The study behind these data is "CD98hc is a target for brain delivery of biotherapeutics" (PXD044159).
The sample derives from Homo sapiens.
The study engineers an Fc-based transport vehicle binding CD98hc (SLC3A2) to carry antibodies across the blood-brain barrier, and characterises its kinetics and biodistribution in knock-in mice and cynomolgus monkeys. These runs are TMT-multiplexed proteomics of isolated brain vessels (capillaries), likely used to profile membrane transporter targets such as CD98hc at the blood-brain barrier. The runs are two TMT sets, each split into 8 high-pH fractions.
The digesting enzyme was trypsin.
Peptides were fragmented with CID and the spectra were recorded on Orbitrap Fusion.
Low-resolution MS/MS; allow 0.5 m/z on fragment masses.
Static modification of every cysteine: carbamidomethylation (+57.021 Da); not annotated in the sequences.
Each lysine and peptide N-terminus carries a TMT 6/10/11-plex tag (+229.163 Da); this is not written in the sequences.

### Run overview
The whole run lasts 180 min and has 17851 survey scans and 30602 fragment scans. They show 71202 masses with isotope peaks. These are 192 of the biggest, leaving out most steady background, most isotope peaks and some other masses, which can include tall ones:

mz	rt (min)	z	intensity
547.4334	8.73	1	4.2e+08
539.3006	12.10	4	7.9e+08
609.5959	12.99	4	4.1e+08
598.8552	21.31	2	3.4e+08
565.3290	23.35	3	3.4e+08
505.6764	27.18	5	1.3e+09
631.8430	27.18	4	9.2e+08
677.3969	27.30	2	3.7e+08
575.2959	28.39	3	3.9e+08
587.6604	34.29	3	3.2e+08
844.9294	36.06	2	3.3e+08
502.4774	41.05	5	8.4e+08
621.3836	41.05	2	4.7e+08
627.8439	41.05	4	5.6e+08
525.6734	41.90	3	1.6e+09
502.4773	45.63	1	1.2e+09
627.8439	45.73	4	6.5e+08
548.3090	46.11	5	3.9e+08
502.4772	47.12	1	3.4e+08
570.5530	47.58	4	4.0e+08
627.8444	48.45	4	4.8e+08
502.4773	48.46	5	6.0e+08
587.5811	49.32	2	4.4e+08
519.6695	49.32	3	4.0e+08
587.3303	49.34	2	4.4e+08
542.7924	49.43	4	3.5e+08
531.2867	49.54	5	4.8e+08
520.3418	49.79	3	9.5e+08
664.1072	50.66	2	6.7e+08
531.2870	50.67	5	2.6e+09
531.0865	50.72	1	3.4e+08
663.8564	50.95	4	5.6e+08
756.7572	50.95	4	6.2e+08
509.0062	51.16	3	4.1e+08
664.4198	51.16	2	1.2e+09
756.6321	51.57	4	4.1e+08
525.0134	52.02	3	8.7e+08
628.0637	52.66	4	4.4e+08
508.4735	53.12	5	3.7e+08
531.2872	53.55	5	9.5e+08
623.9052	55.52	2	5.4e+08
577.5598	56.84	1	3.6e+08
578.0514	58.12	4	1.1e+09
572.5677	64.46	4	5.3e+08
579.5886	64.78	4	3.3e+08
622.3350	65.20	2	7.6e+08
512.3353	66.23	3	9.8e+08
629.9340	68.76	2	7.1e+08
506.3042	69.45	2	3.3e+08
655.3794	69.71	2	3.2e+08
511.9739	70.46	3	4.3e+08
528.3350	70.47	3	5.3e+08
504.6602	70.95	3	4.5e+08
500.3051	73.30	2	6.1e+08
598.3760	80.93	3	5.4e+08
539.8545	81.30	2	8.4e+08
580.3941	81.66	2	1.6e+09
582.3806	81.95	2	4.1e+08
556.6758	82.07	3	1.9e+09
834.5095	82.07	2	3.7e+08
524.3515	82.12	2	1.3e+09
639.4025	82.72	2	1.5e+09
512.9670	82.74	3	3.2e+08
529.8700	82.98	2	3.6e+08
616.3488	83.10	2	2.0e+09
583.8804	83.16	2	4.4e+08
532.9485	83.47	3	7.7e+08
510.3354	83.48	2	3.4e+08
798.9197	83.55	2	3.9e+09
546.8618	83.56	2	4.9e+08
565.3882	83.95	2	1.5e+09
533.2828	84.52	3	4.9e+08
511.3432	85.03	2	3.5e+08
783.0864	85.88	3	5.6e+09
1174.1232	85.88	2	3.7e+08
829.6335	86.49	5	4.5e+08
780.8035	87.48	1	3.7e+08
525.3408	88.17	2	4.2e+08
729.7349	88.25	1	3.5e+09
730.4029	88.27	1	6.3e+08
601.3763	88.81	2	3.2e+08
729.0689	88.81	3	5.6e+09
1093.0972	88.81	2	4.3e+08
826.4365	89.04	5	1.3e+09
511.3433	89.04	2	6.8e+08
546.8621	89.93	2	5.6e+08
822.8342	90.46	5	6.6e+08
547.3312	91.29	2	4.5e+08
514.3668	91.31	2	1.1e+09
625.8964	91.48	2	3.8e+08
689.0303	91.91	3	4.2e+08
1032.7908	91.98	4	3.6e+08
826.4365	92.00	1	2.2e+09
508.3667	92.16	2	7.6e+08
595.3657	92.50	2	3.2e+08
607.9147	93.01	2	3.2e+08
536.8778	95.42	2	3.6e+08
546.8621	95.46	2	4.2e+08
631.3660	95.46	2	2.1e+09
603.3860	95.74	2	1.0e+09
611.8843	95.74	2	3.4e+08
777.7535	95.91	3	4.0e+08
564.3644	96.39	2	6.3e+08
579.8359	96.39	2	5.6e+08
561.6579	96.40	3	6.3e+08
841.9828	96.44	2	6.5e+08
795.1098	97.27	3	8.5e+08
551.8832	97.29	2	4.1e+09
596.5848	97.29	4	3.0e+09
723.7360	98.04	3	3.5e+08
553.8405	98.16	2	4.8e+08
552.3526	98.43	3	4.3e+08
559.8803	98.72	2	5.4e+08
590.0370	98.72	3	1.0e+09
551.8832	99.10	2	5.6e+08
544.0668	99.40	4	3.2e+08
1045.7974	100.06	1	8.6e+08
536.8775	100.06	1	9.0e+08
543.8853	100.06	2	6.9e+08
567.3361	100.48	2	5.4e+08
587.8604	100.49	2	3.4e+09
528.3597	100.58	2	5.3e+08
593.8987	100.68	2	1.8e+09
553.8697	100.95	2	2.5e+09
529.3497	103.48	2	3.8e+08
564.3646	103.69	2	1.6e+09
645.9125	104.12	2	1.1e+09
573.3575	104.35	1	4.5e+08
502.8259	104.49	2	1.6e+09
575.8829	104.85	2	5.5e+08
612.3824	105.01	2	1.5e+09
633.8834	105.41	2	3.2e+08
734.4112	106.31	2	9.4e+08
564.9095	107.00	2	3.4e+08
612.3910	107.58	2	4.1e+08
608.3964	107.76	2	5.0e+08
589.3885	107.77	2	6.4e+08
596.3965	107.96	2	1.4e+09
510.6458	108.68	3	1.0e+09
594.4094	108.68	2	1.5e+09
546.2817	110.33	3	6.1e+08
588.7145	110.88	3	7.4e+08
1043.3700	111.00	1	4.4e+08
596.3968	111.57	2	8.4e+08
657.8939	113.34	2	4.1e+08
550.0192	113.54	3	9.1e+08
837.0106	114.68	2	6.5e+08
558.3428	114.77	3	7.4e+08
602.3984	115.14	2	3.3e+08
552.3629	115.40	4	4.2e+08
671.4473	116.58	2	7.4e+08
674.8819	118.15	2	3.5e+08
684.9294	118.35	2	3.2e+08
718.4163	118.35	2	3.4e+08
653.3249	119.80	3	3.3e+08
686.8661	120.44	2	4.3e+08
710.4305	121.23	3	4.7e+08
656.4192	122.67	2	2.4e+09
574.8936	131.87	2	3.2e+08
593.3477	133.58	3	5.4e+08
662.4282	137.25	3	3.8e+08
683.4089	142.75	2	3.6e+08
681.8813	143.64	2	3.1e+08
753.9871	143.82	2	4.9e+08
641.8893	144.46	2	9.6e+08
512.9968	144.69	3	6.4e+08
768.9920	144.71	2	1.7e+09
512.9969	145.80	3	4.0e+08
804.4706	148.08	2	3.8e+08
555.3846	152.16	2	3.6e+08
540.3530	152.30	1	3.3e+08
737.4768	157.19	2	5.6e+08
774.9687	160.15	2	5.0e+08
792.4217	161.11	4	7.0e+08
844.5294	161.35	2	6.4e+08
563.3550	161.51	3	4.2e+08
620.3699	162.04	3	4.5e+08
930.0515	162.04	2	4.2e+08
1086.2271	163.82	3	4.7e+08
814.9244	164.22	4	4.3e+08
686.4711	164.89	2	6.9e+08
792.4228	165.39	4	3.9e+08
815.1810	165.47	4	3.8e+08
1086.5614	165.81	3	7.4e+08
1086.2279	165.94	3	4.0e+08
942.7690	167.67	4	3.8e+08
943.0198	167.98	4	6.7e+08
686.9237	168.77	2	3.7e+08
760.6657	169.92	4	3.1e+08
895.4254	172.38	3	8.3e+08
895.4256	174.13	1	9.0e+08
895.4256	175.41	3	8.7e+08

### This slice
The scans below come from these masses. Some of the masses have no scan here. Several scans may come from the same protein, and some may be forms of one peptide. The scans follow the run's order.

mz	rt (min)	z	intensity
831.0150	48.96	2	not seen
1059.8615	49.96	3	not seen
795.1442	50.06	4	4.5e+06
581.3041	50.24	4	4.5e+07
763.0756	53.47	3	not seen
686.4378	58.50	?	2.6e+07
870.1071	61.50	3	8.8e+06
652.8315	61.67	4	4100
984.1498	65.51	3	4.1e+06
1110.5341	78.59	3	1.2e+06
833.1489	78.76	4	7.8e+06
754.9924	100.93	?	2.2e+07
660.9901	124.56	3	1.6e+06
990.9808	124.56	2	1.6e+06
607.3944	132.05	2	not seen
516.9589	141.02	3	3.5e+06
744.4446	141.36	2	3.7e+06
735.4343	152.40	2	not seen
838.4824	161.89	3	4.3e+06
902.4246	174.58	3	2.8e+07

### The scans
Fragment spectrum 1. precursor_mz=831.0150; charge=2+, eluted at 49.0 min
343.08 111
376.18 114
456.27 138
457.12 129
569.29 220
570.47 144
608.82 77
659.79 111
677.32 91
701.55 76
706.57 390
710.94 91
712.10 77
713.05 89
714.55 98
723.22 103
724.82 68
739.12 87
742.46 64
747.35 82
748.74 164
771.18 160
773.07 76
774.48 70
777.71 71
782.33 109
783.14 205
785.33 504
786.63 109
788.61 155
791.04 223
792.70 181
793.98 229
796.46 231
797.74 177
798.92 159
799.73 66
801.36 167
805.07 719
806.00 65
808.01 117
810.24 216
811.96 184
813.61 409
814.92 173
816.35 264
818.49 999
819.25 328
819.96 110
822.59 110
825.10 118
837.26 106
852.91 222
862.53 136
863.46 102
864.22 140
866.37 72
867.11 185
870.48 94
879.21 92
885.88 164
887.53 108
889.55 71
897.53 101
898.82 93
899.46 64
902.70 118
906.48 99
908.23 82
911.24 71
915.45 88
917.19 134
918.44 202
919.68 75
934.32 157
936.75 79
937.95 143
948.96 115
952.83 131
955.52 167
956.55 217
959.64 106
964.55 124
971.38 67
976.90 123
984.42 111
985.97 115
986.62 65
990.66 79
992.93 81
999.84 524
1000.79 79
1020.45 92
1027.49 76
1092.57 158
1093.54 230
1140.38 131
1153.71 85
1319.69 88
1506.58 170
Proposed peptide: ILLHHAANSVK (99%)
Peak labels: 818.49 y(6), 706.57 b(4), 569.29 b(3), 955.52 y(7), 1092.57 y(8), 456.27 b(2), 376.18 y(1), 343.08 b(1), 747.35 y(5)

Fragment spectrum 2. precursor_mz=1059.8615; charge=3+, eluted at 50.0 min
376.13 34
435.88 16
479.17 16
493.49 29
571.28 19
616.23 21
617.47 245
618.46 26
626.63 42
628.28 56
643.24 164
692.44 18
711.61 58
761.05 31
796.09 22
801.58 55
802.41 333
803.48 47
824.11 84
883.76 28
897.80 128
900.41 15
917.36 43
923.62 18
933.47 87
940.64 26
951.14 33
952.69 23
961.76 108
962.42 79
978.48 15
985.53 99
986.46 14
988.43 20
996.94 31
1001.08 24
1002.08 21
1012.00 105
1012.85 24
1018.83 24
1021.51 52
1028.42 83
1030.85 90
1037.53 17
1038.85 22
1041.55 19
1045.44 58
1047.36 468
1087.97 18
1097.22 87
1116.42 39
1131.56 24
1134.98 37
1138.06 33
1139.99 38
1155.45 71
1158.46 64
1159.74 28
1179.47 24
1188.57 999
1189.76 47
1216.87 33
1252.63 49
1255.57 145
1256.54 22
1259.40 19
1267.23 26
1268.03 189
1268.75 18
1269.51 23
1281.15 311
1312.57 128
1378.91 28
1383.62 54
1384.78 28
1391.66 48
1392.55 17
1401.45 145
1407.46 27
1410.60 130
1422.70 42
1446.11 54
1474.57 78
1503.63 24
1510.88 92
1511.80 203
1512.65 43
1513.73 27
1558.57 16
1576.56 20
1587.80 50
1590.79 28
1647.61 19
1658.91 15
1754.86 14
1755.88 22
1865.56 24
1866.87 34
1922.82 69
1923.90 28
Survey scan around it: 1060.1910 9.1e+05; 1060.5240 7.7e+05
Proposed peptide: GAP[Oxidation]GDRGEP[Oxidation]GPP[Oxidation]GPAGFAGPP[Oxidation]GADGQP[Oxidation]GAK (70%)
Peak labels: 1188.57 b(24)++, 802.41 y(6), 1281.15 b(26)++, 617.47 y(4), 1268.03 y(25)++, 643.24 b(5), 1401.45 b(29)++, 1255.57 y(11), 1410.60 y(28)++, 897.80 b(17)++ or y(18)-H2O++, 1312.57 y(12), 961.76 b(19)++, 1012.00 y(20)++, 985.53 b(8), 1097.22 y(22)++, 933.47 b(18)++, 824.11 b(16)++, 1028.42 y(9)-NH3, 1155.45 b(10), 1922.82 b(19), 1158.46 y(10), 1045.44 y(9), 628.28 y(11)++, 1383.62 y(13), 1446.11 y(29)++, 1587.80 y(15), 1252.63 b(11), 803.48 y(6) M+1, 917.36 y(7), 1422.70 b(13), 376.13 y(1), 1384.78 y(13) M+1, 1923.90 b(19) M+1, 1590.79 b(15), 618.46 y(4) M+1, 1179.47 b(24)-H2O++, 1755.88 y(17), 1256.54 y(11) M+1, 988.43 y(8), 986.46 b(8) M+1

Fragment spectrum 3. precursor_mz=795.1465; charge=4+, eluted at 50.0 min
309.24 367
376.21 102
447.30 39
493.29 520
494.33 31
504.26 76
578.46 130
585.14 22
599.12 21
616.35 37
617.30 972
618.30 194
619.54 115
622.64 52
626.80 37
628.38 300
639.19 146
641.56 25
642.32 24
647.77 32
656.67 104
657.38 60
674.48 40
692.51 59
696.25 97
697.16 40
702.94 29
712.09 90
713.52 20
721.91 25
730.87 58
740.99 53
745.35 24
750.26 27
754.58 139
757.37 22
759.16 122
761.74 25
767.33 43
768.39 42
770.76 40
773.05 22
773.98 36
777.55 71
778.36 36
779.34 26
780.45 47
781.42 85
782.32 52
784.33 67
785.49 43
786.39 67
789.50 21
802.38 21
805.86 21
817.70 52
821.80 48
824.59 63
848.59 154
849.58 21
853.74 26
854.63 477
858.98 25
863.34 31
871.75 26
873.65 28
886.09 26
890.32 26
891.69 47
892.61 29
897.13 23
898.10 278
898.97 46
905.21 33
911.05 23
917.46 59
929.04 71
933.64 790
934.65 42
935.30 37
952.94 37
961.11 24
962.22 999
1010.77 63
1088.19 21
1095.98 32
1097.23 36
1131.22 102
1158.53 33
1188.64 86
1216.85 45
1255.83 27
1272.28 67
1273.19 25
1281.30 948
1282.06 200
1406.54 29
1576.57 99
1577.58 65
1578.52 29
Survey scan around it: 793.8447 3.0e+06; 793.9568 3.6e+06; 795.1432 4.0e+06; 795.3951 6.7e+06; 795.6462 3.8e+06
Proposed peptide: GAP[Oxidation]GDRGEP[Oxidation]GPP[Oxidation]GPAGFAGPP[Oxidation]GADGQP[Oxidation]GAK (70%)
Peak labels: 962.22 b(19)++, 617.30 y(4), 1281.30 b(26)++, 933.64 b(18)++, 493.29 b(8)++, 309.24 y(4)++, 628.38 y(11)++, 898.10 b(17)++ or y(18)-H2O++, 618.30 y(4) M+1, 578.46 b(10)++, 656.67 y(12)++, 1131.22 b(23)++, 376.21 y(1), 712.09 b(13)++, 1188.64 b(24)++, 781.42 b(6)-H2O, 504.26 y(3), 824.59 b(16)++, 917.46 y(7), 447.30 y(2), 1097.23 y(22)++, 1158.53 y(10), 745.35 y(5), 802.38 y(6)

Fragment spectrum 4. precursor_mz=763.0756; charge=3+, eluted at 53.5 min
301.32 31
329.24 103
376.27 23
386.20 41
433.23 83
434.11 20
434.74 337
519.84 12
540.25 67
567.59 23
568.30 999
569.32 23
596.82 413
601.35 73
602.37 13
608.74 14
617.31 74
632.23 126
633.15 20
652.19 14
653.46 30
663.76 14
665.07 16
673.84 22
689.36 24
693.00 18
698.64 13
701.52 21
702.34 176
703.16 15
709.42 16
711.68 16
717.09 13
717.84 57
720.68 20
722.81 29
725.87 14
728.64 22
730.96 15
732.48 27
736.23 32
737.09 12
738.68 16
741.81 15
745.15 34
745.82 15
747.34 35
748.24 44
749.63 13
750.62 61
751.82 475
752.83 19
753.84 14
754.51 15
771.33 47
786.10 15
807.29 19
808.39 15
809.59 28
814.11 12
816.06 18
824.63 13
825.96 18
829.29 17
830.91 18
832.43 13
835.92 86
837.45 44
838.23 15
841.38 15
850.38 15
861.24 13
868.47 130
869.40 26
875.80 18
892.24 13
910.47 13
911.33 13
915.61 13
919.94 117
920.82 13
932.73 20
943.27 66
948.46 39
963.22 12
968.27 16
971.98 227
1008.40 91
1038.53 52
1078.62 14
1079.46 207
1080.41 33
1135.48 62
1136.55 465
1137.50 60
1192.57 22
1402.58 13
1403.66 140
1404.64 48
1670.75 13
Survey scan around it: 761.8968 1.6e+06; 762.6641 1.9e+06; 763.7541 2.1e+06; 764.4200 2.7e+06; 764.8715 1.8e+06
Proposed peptide: VGPP[Oxidation]GPSGNAGP[Oxidation]P[Oxidation]GPP[Oxidation]GPAGK (20%); or VGPP[Oxidation]GPSGNAGP[Oxidation]P[Oxidation]GPPGP[Oxidation]AGK (20%); or VGP[Oxidation]P[Oxidation]GPSGNAGPP[Oxidation]GPP[Oxidation]GPAGK (10%); or VGP[Oxidation]P[Oxidation]GPSGNAGPP[Oxidation]GPPGP[Oxidation]AGK (5%)
Peak labels for the first candidate: 568.30 a(4) or b(11)++, 1136.55 b(11), 434.74 y(7)++, 1079.46 b(10), 868.47 y(7), 329.24 b(1), 1008.40 b(9), 433.23 y(2), 601.35 y(4), 540.25 b(10)++, 1137.50 b(11) M+1, 1038.53 y(9), 771.33 y(6), 837.45 b(7), 386.20 b(2), 1080.41 b(10) M+1, 653.46 b(5), 732.48 b(6)-H2O, 869.40 y(7) M+1, 376.27 y(1), 701.52 b(14)-H2O++, 434.11 y(2) M+1, 602.37 y(4) M+1

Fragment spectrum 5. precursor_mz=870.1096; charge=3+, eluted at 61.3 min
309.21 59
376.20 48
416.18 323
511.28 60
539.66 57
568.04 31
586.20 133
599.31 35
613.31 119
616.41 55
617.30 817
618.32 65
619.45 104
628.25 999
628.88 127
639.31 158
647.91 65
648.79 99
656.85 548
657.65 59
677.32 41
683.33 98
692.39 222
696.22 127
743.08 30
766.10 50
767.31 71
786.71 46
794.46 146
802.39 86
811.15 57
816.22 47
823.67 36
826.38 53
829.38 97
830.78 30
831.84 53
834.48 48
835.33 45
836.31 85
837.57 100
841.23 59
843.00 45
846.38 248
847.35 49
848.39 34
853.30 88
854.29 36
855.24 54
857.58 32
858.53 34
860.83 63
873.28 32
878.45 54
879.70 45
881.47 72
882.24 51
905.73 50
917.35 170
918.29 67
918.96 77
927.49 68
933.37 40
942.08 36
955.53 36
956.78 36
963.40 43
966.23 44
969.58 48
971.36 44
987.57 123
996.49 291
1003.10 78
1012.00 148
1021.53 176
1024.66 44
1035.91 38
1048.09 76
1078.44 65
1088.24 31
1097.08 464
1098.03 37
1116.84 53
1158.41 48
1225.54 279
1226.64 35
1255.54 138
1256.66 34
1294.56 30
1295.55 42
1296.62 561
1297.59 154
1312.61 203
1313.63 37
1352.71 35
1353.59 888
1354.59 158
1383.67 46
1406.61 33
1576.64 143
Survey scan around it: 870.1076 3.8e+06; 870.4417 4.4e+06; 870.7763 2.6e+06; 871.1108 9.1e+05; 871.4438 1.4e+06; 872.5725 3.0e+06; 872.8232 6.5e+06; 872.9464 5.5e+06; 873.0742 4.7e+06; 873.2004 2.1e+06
Proposed peptide: GEP[Oxidation]GPP[Oxidation]GPAGFAGPP[Oxidation]GADGQP[Oxidation]GAK (70%)
Peak labels: 628.25 y(11)++, 1353.59 b(13), 617.30 y(4), 1296.62 b(12), 656.85 y(12)++, 1097.08 y(22)++, 416.18 b(2), 996.49 b(20)++, 1225.54 b(11), 846.38 b(17)++, 692.39 y(13)++, 1312.61 y(12), 1021.53 b(9), 917.35 y(7), 1354.59 b(13) M+1, 1297.59 b(12) M+1, 1012.00 y(20)++, 794.46 y(15)++, 1255.54 y(11), 586.20 b(4), 987.57 b(20)-H2O++, 613.31 b(11)++, 837.57 b(17)-H2O++, 648.79 b(12)++, 683.33 b(5), 853.30 b(7), 802.39 y(6), 836.31 b(7)-NH3, 918.29 y(7) M+1, 1078.44 b(10), 618.32 y(4) M+1, 878.45 y(17)++, 376.20 y(1), 1383.67 y(13), 963.40 y(19)++, 1295.55 y(12)-NH3, 677.32 b(13)++, 1313.63 y(12) M+1, 854.29 b(7) M+1, 599.31 y(4)-H2O, 1226.64 b(11) M+1, 1256.66 y(11) M+1, 1294.56 y(12)-H2O

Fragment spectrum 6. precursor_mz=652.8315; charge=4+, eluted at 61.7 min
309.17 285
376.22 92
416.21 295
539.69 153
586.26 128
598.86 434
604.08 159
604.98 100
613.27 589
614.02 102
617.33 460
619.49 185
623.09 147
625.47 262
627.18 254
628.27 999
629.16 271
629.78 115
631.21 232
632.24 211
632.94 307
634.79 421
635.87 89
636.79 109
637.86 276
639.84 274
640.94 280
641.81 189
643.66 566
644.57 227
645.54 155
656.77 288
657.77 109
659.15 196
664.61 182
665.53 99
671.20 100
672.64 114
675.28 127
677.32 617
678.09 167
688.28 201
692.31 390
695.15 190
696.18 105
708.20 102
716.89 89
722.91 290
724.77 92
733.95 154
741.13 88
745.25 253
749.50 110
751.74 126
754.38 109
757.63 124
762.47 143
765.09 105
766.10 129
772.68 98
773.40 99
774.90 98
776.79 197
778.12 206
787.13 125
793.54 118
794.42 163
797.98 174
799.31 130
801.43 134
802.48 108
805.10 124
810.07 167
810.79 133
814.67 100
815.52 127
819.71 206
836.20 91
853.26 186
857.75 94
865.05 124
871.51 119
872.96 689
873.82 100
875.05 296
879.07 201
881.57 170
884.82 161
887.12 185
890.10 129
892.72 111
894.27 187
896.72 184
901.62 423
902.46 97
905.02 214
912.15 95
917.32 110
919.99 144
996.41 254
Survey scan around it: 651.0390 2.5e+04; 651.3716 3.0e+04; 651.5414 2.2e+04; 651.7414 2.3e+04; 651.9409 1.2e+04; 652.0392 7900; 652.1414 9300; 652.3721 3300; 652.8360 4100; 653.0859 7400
Proposed peptide: GEP[Oxidation]GPP[Oxidation]GPAGFAGPP[Oxidation]GADGQP[Oxidation]GAK (55%); or GEP[Oxidation]GPP[Oxidation]GPAGFAGP[Oxidation]PGADGQP[Oxidation]GAK (10%)
Peak labels for the first candidate: 628.27 y(11)++, 677.32 b(13)++, 617.33 y(4), 692.31 y(13)++, 416.21 b(2), 656.77 y(12)++, 853.26 b(7), 794.42 y(15)++, 766.10 y(14)++, 586.26 b(4), 917.32 y(7), 376.22 y(1)

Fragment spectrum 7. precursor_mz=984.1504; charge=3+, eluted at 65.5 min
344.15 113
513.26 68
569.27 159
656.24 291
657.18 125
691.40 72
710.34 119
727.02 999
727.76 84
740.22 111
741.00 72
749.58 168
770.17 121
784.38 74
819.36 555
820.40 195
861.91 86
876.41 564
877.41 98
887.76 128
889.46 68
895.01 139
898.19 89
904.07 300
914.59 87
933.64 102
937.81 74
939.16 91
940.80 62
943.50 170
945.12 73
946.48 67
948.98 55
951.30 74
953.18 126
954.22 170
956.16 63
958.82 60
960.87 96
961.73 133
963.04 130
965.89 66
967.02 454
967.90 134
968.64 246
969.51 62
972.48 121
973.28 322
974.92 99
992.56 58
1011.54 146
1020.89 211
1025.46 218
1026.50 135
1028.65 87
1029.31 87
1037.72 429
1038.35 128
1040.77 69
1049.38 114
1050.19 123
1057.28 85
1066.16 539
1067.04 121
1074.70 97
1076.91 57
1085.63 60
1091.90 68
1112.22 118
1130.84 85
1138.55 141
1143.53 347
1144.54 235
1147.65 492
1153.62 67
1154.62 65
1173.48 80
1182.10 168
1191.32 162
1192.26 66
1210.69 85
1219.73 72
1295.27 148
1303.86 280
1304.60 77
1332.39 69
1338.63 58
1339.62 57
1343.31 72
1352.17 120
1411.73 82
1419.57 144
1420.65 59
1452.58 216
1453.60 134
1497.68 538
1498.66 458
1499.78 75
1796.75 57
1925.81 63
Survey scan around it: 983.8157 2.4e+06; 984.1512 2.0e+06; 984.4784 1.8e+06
Proposed peptide: GFSGLQGPP[Oxidation]GPP[Oxidation]GSP[Oxidation]GEQGPSGASGPAGP[Oxidation]R (20%); or GFSGLQGPP[Oxidation]GPP[Oxidation]GSP[Oxidation]GEQGPSGASGP[Oxidation]AGPR (10%)
Peak labels for the first candidate: 727.02 y(16)++, 876.41 b(7), 819.36 b(6), 1066.16 y(24)++, 1497.68 b(14), 1147.65 b(23)++, 1498.66 b(14) M+1, 1037.72 y(23)++, 1143.53 b(10), 973.28 b(8), 1303.86 b(27)++, 1144.54 b(10) M+1, 820.40 b(6) M+1, 1182.10 b(24)-H2O++, 1191.32 b(24)++, 1138.55 b(23)-H2O++, 963.04 b(18)++, 710.34 y(8)-H2O, 1112.22 b(22)++, 877.41 b(7) M+1, 1074.70 b(21)-H2O++, 1210.69 b(25)-H2O++, 1130.84 y(25)++, 1219.73 b(25)++, 691.40 b(5), 513.26 y(5), 1796.75 b(17)

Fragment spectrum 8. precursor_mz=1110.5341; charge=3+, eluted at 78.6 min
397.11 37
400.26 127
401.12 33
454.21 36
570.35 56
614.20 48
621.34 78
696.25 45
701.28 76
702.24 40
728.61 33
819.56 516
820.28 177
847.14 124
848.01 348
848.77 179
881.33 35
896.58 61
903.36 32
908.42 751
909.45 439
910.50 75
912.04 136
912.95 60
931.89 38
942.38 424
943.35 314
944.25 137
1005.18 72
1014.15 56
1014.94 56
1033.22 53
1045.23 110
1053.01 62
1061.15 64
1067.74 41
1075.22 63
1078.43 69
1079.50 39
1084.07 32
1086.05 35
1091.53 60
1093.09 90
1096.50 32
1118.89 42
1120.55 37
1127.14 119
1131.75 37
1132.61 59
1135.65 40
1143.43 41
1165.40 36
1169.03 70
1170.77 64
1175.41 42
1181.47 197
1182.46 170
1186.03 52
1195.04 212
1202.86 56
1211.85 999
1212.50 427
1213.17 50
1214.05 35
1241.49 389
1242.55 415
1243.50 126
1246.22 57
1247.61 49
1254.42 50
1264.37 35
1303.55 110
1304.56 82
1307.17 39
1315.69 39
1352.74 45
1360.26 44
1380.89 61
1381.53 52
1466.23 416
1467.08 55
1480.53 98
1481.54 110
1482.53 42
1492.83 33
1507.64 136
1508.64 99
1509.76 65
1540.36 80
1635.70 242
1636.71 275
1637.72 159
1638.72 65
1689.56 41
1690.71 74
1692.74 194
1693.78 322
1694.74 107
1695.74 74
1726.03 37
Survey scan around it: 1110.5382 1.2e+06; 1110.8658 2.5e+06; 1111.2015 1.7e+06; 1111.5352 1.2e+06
Proposed peptide: GLP[Oxidation]GPP[Oxidation]GAP[Oxidation]GPQGFQGPP[Oxidation]GEP[Oxidation]GEP[Oxidation]GASGPMGPR (40%)
Peak labels: 1211.85 y(25)++, 908.42 b(8), 819.56 y(17)++, 909.45 b(8) M+1, 942.38 y(10), 1241.49 y(13), 848.01 y(18)++, 943.35 y(10) M+1, 1636.71 b(15) M+1, 1635.70 b(15), 1195.04 b(23)++, 1692.74 b(16), 1507.64 b(14), 912.04 y(19)++, 400.26 b(2), 847.14 b(16)++, 1045.23 b(20)++, 1303.55 b(12), 1508.64 b(14) M+1, 1304.56 b(12) M+1, 701.28 y(7), 570.35 b(4), 614.20 y(6), 702.24 y(7) M+1, 401.12 b(2) M+1

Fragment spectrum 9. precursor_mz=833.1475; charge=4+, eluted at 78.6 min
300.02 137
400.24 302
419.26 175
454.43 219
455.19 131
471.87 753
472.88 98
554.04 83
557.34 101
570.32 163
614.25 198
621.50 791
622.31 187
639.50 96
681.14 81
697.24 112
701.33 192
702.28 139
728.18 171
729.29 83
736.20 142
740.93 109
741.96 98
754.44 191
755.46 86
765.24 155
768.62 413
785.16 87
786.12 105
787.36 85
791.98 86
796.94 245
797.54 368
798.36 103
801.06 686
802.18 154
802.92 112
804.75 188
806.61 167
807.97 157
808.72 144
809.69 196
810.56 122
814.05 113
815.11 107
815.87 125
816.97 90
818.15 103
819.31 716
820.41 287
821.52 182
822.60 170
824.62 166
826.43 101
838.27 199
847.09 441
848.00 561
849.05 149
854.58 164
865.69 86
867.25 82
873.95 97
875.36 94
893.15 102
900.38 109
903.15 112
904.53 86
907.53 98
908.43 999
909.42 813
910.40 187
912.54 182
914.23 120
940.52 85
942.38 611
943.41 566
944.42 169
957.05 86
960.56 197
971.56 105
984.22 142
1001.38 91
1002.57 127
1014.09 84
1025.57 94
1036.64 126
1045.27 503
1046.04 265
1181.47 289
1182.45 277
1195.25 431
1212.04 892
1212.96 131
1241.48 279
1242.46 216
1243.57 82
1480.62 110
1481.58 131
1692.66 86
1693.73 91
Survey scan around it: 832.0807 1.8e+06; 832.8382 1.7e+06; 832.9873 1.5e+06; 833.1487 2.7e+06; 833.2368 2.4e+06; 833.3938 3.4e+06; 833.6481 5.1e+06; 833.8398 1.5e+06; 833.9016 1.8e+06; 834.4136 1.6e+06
Proposed peptide: GLP[Oxidation]GPP[Oxidation]GAPGP[Oxidation]QGFQGP[Oxidation]PGEP[Oxidation]GEP[Oxidation]GASGPMGPR (25%); or GLPGP[Oxidation]P[Oxidation]GAP[Oxidation]GPQGFQGP[Oxidation]PGEP[Oxidation]GEP[Oxidation]GASGPMGPR (5%)
Peak labels for the first candidate: 908.43 b(8), 1212.04 y(25)++, 621.50 y(13)++, 471.87 y(10)++, 819.31 y(17)++, 942.38 y(10), 848.00 y(18)++, 1045.27 b(20)++, 847.09 b(16)++, 400.24 b(2), 1241.48 y(13), 1242.46 y(13) M+1, 614.25 y(6), 701.33 y(7), 570.32 b(4), 557.34 y(5), 1693.73 b(16) M+1, 1692.66 b(16), 1014.09 y(21)++

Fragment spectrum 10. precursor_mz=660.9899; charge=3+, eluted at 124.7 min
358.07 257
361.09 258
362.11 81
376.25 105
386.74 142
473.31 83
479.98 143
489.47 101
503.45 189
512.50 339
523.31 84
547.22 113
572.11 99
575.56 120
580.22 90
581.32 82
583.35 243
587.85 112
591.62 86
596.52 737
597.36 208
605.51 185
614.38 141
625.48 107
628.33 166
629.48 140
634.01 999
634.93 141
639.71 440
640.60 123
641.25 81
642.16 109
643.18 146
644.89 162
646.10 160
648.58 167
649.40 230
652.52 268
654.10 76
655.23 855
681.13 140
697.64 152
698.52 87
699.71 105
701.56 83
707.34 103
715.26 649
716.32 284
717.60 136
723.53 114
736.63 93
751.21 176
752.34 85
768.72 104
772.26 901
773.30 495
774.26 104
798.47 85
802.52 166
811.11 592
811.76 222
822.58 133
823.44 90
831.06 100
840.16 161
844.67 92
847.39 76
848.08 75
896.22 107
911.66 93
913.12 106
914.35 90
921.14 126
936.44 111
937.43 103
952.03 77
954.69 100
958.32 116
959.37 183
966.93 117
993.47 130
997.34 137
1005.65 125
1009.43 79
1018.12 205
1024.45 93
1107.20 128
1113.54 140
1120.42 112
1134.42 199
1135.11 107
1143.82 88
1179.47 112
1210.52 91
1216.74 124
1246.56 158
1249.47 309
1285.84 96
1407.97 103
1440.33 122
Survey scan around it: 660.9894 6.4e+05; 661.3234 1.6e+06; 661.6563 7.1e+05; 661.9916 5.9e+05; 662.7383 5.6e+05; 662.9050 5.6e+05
Proposed peptide: YWTAANSWGPAWGER (99%)
Peak labels: 634.01 b(9)++, 772.26 y(7), 655.23 prec-H2O+++, 596.52 b(8)-H2O++, 715.26 y(6), 811.11 b(12)++, 773.30 y(7) M+1, 512.50 b(7)++, 716.32 y(6) M+1, 361.09 y(3), 605.51 b(8)++, 751.21 b(4), 479.98 y(8)++, 386.74 y(7)++, 958.32 y(8), 547.22 y(4), 936.44 b(6), 580.22 y(10)++, 752.34 b(4) M+1, 523.31 y(9)++, 362.11 y(3) M+1

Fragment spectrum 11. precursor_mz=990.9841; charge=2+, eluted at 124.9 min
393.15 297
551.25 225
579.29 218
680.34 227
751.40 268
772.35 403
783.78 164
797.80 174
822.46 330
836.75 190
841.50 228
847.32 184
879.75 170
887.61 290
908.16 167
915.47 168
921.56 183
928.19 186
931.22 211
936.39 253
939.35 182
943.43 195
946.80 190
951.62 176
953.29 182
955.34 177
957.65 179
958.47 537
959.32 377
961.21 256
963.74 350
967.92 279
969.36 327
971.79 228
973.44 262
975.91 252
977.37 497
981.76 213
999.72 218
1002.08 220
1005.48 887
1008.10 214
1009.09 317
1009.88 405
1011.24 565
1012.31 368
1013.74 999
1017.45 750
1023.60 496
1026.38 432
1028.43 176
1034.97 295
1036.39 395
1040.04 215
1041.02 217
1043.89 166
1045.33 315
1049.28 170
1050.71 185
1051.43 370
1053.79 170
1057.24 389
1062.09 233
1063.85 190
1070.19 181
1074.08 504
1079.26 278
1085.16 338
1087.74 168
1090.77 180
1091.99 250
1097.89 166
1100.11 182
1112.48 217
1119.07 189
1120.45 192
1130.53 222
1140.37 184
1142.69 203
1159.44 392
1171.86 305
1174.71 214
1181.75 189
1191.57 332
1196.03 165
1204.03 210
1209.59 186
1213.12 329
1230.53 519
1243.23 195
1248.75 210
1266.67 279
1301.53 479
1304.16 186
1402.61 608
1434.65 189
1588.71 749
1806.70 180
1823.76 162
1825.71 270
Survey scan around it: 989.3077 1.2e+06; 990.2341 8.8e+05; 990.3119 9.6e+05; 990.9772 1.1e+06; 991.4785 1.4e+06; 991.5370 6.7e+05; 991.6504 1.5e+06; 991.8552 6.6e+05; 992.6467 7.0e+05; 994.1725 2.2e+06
The same neutral mass as scan 10, at another charge and at about the same time. Shared peaks include scan 10's b(4), b(6), y(7) and y(8).
Proposed peptide: YWTAANSWGPAWGER (99%)
Peak labels: 1005.48 b(7)-H2O, 1588.71 y(14), 1402.61 y(13), 958.47 y(8), 1230.53 y(11), 1023.60 b(7), 1301.53 y(12), 772.35 y(7), 1159.44 y(10), 959.32 y(8) M+1, 1191.57 b(8)-H2O, 822.46 b(5), 1045.33 y(9), 393.15 b(1), 1266.67 b(9), 751.40 b(4), 936.39 b(6), 680.34 b(3), 551.25 a(2), 579.29 b(2), 1434.65 b(11), 1209.59 b(8), 1806.70 b(14), 1028.43 y(9)-NH3

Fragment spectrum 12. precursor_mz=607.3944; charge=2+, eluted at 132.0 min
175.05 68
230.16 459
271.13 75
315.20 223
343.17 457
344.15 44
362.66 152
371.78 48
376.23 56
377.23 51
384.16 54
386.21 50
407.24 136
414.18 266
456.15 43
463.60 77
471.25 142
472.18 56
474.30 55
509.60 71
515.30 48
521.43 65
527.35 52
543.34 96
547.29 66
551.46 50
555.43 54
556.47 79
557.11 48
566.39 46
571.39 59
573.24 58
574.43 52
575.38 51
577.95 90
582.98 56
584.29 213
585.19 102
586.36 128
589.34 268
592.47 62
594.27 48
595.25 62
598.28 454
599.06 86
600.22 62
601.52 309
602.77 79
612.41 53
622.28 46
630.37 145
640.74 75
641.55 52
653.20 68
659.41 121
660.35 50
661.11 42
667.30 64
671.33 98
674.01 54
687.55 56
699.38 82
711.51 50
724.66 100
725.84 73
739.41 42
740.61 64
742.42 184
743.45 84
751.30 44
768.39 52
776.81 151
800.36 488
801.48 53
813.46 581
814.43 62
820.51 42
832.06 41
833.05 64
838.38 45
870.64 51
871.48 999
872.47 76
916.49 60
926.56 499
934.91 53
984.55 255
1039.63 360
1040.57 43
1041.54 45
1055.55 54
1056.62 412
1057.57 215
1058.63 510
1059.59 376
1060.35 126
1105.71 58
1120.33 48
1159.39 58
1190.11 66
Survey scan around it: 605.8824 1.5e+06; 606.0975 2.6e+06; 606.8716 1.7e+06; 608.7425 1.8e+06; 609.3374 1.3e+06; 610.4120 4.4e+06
Proposed peptide: LAGLSAALLR (99%)
Peak labels: 871.48 y(9), 813.46 b(7), 926.56 b(8), 800.36 y(8), 343.17 b(1), 598.28 prec-H2O++, 1039.63 b(9), 414.18 b(2), 315.20 a(1), 584.29 b(4), 742.42 b(6), 630.37 y(6), 471.25 b(3), 585.19 b(4) M+1, 671.33 b(5), 543.34 y(5), 743.45 y(7), 872.47 y(9) M+1, 271.13 y(2)-NH3, 175.05 y(1), 814.43 b(7) M+1, 801.48 y(8) M+1, 612.41 y(6)-H2O, 386.21 a(2), 566.39 b(4)-H2O, 1040.57 b(9) M+1

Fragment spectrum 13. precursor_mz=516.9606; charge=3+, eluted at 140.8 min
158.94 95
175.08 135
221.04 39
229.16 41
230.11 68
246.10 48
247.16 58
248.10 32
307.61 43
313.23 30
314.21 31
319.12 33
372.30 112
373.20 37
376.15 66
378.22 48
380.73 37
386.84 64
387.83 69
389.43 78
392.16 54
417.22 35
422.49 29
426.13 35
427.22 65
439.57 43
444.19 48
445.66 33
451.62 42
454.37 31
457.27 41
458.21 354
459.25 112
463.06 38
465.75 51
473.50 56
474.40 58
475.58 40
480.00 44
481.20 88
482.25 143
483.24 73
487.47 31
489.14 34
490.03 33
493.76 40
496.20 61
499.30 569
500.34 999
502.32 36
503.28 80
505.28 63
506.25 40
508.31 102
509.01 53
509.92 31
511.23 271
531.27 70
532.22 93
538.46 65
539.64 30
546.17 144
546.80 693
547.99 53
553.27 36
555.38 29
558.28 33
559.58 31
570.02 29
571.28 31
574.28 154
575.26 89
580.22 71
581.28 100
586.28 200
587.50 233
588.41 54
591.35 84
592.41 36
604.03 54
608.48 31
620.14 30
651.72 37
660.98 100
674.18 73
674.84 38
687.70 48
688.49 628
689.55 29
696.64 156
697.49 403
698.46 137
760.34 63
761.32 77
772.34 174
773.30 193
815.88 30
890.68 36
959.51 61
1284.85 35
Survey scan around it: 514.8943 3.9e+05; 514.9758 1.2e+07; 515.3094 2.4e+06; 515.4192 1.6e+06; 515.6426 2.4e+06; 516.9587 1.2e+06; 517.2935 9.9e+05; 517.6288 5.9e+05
Proposed peptide: LDGAWWFLRR (99%)
Peak labels: 458.21 b(2), 511.23 prec-H2O+++, 586.28 b(4), 772.34 b(5), 574.28 y(4)-NH3, 546.17 y(8)++, 482.25 y(6)++, 175.08 y(1), 459.25 b(2) M+1, 158.94 W immonium, 591.35 y(4), 444.19 y(3), 592.41 y(4) M+1

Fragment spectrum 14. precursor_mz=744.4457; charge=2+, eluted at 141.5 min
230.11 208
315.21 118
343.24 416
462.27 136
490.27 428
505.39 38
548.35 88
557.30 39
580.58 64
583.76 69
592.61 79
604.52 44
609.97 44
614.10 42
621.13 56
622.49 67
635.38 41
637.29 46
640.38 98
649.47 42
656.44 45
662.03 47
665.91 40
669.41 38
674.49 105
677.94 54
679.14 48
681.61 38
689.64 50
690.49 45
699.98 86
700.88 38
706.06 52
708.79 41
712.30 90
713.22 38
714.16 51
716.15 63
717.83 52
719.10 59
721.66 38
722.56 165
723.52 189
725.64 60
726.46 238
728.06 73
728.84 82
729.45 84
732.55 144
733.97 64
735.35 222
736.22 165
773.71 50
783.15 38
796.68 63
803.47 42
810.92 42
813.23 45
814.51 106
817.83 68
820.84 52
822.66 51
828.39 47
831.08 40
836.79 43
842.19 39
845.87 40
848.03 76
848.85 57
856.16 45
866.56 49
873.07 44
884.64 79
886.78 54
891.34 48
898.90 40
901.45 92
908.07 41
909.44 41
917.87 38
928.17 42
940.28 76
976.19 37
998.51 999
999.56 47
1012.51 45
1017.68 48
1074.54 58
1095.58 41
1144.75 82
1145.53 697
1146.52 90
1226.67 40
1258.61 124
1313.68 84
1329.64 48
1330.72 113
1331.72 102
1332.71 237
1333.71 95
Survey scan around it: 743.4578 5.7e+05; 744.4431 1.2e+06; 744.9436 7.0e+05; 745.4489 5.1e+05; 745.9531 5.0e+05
Proposed peptide: LFPSPLQTLSR (95%)
Peak labels: 998.51 y(9), 1145.53 y(10), 490.27 b(2), 343.24 b(1), 735.35 prec-H2O++, 462.27 a(2), 315.21 a(1), 814.51 y(7), 674.49 b(4), 901.45 y(8), 1146.52 y(10) M+1, 1313.68 b(10), 866.56 b(6)-H2O, 999.56 y(9) M+1, 1012.51 b(7), 656.44 b(4)-H2O, 1095.58 b(8)-H2O, 1226.67 b(9)

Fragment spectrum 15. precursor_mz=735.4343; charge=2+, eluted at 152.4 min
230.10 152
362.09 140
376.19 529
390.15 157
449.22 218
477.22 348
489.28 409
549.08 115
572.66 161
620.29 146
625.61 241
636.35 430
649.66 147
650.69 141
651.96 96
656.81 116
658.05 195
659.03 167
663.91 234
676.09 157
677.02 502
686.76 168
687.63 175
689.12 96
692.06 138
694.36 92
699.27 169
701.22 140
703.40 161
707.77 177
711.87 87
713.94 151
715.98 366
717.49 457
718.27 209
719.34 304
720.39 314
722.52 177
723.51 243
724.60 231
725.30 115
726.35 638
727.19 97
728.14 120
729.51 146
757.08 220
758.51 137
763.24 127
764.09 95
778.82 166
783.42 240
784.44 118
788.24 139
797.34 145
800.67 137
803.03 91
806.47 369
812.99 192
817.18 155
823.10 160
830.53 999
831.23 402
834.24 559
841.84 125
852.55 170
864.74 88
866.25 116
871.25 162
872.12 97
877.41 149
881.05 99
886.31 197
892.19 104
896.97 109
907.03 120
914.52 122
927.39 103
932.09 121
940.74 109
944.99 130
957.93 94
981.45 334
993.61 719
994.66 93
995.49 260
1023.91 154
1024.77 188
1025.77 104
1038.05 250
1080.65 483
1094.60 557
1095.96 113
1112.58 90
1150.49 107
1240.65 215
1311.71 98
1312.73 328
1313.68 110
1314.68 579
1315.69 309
Proposed peptide: CSPLFFLK (99%)
Peak labels: 993.61 y(6), 726.35 prec-H2O++, 1094.60 b(7), 376.19 y(1), 1080.65 y(7), 636.35 y(3), 489.28 y(2), 477.22 b(2), 981.45 b(6), 783.42 y(4), 449.22 a(2), 390.15 b(1), 362.09 a(1), 784.44 y(4) M+1, 994.66 y(6) M+1

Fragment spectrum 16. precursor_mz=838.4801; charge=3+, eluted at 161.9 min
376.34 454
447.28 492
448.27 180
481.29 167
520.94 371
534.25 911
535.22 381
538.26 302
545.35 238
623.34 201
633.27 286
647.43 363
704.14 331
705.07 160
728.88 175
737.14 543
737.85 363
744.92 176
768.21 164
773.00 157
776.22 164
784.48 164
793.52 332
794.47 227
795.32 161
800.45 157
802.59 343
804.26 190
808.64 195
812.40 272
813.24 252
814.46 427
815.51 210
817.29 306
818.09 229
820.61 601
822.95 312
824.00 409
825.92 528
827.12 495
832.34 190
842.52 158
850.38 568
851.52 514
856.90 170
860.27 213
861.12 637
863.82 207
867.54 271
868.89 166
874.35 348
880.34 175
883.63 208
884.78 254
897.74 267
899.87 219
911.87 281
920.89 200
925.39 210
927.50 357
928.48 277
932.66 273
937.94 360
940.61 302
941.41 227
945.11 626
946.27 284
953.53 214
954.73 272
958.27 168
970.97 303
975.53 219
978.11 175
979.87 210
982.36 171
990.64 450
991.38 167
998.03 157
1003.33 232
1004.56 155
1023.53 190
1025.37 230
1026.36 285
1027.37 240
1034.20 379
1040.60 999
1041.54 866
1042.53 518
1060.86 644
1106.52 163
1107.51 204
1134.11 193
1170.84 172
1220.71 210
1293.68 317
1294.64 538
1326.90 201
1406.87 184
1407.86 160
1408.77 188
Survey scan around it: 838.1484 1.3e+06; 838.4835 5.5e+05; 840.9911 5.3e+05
Proposed peptide: LNLSGVNLPGVLQ[Deamidated]QGCVSAK (50%); or LNLSGVNLPGVLQQ[Deamidated]GCVSAK (40%)
Peak labels for the first candidate: 1040.60 b(8), 534.25 y(3), 861.12 b(15)++, 850.38 y(6), 447.28 y(2), 376.34 y(1), 990.64 b(17)++, 535.22 y(3) M+1, 1034.20 b(18)++, 647.43 b(11)++, 737.85 y(12)++, 927.50 b(7), 793.52 y(5), 704.14 b(12)++, 1293.68 b(11), 633.27 y(4), 1220.71 y(9), 1107.51 y(8), 1023.53 b(8)-NH3, 1406.87 b(12), 448.27 y(2) M+1, 1407.86 b(12) M+1

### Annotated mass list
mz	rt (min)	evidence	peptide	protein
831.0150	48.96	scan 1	ILLHHAANSVK	ALDH5A1
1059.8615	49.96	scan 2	GAP[Oxidation]GDRGEP[Oxidation]GPP[Oxidation]GPAGFAGPP[Oxidation]GADGQP[Oxidation]GAK (uncertain)	COL1A1, if the peptide is right
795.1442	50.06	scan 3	GAP[Oxidation]GDRGEP[Oxidation]GPP[Oxidation]GPAGFAGPP[Oxidation]GADGQP[Oxidation]GAK (uncertain)	COL1A1, if the peptide is right
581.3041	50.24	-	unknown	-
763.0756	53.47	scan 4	VGPP[Oxidation]GPSGNAGP[Oxidation]P[Oxidation]GPP[Oxidation]GPAGK (only a guess)	COL1A1, if the peptide is right
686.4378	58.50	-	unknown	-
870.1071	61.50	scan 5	GEP[Oxidation]GPP[Oxidation]GPAGFAGPP[Oxidation]GADGQP[Oxidation]GAK (uncertain)	COL1A1, if the peptide is right
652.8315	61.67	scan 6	GEP[Oxidation]GPP[Oxidation]GPAGFAGPP[Oxidation]GADGQP[Oxidation]GAK (uncertain)	COL1A1, if the peptide is right
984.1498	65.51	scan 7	GFSGLQGPP[Oxidation]GPP[Oxidation]GSP[Oxidation]GEQGPSGASGPAGP[Oxidation]R (only a guess)	COL1A1, if the peptide is right
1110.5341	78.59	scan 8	GLP[Oxidation]GPP[Oxidation]GAP[Oxidation]GPQGFQGPP[Oxidation]GEP[Oxidation]GEP[Oxidation]GASGPMGPR (only a guess)	COL1A1, if the peptide is right
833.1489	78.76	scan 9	GLP[Oxidation]GPP[Oxidation]GAPGP[Oxidation]QGFQGP[Oxidation]PGEP[Oxidation]GEP[Oxidation]GASGPMGPR (only a guess)	COL1A1, if the peptide is right
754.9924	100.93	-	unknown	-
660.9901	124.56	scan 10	YWTAANSWGPAWGER	TINAGL1
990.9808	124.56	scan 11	YWTAANSWGPAWGER	TINAGL1
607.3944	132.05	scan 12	LAGLSAALLR	ALDH5A1
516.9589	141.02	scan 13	LDGAWWFLRR	TINAGL1
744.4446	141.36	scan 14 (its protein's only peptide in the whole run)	LFPSPLQTLSR	ADCY5 (rests on one peptide)
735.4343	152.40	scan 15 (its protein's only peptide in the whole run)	CSPLFFLK	ABCA9 (rests on one peptide)
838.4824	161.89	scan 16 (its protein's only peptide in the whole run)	LNLSGVNLPGVLQ[Deamidated]QGCVSAK (site uncertain)	RAPH1 (rests on one peptide)
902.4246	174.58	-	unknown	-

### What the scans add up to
- Scans 1 and 12: 2 peptides of Succinate-semialdehyde dehydrogenase, mitochondrial (ALDH5A1, P51649). These scans cover residues 51-60 and 291-301 of its 535 residues.
- Scans 10, 11 and 13: 2 peptides of Tubulointerstitial nephritis antigen-like (TINAGL1, Q9GZM7). These scans cover residues 275-284 and 420-434 of its 467 residues.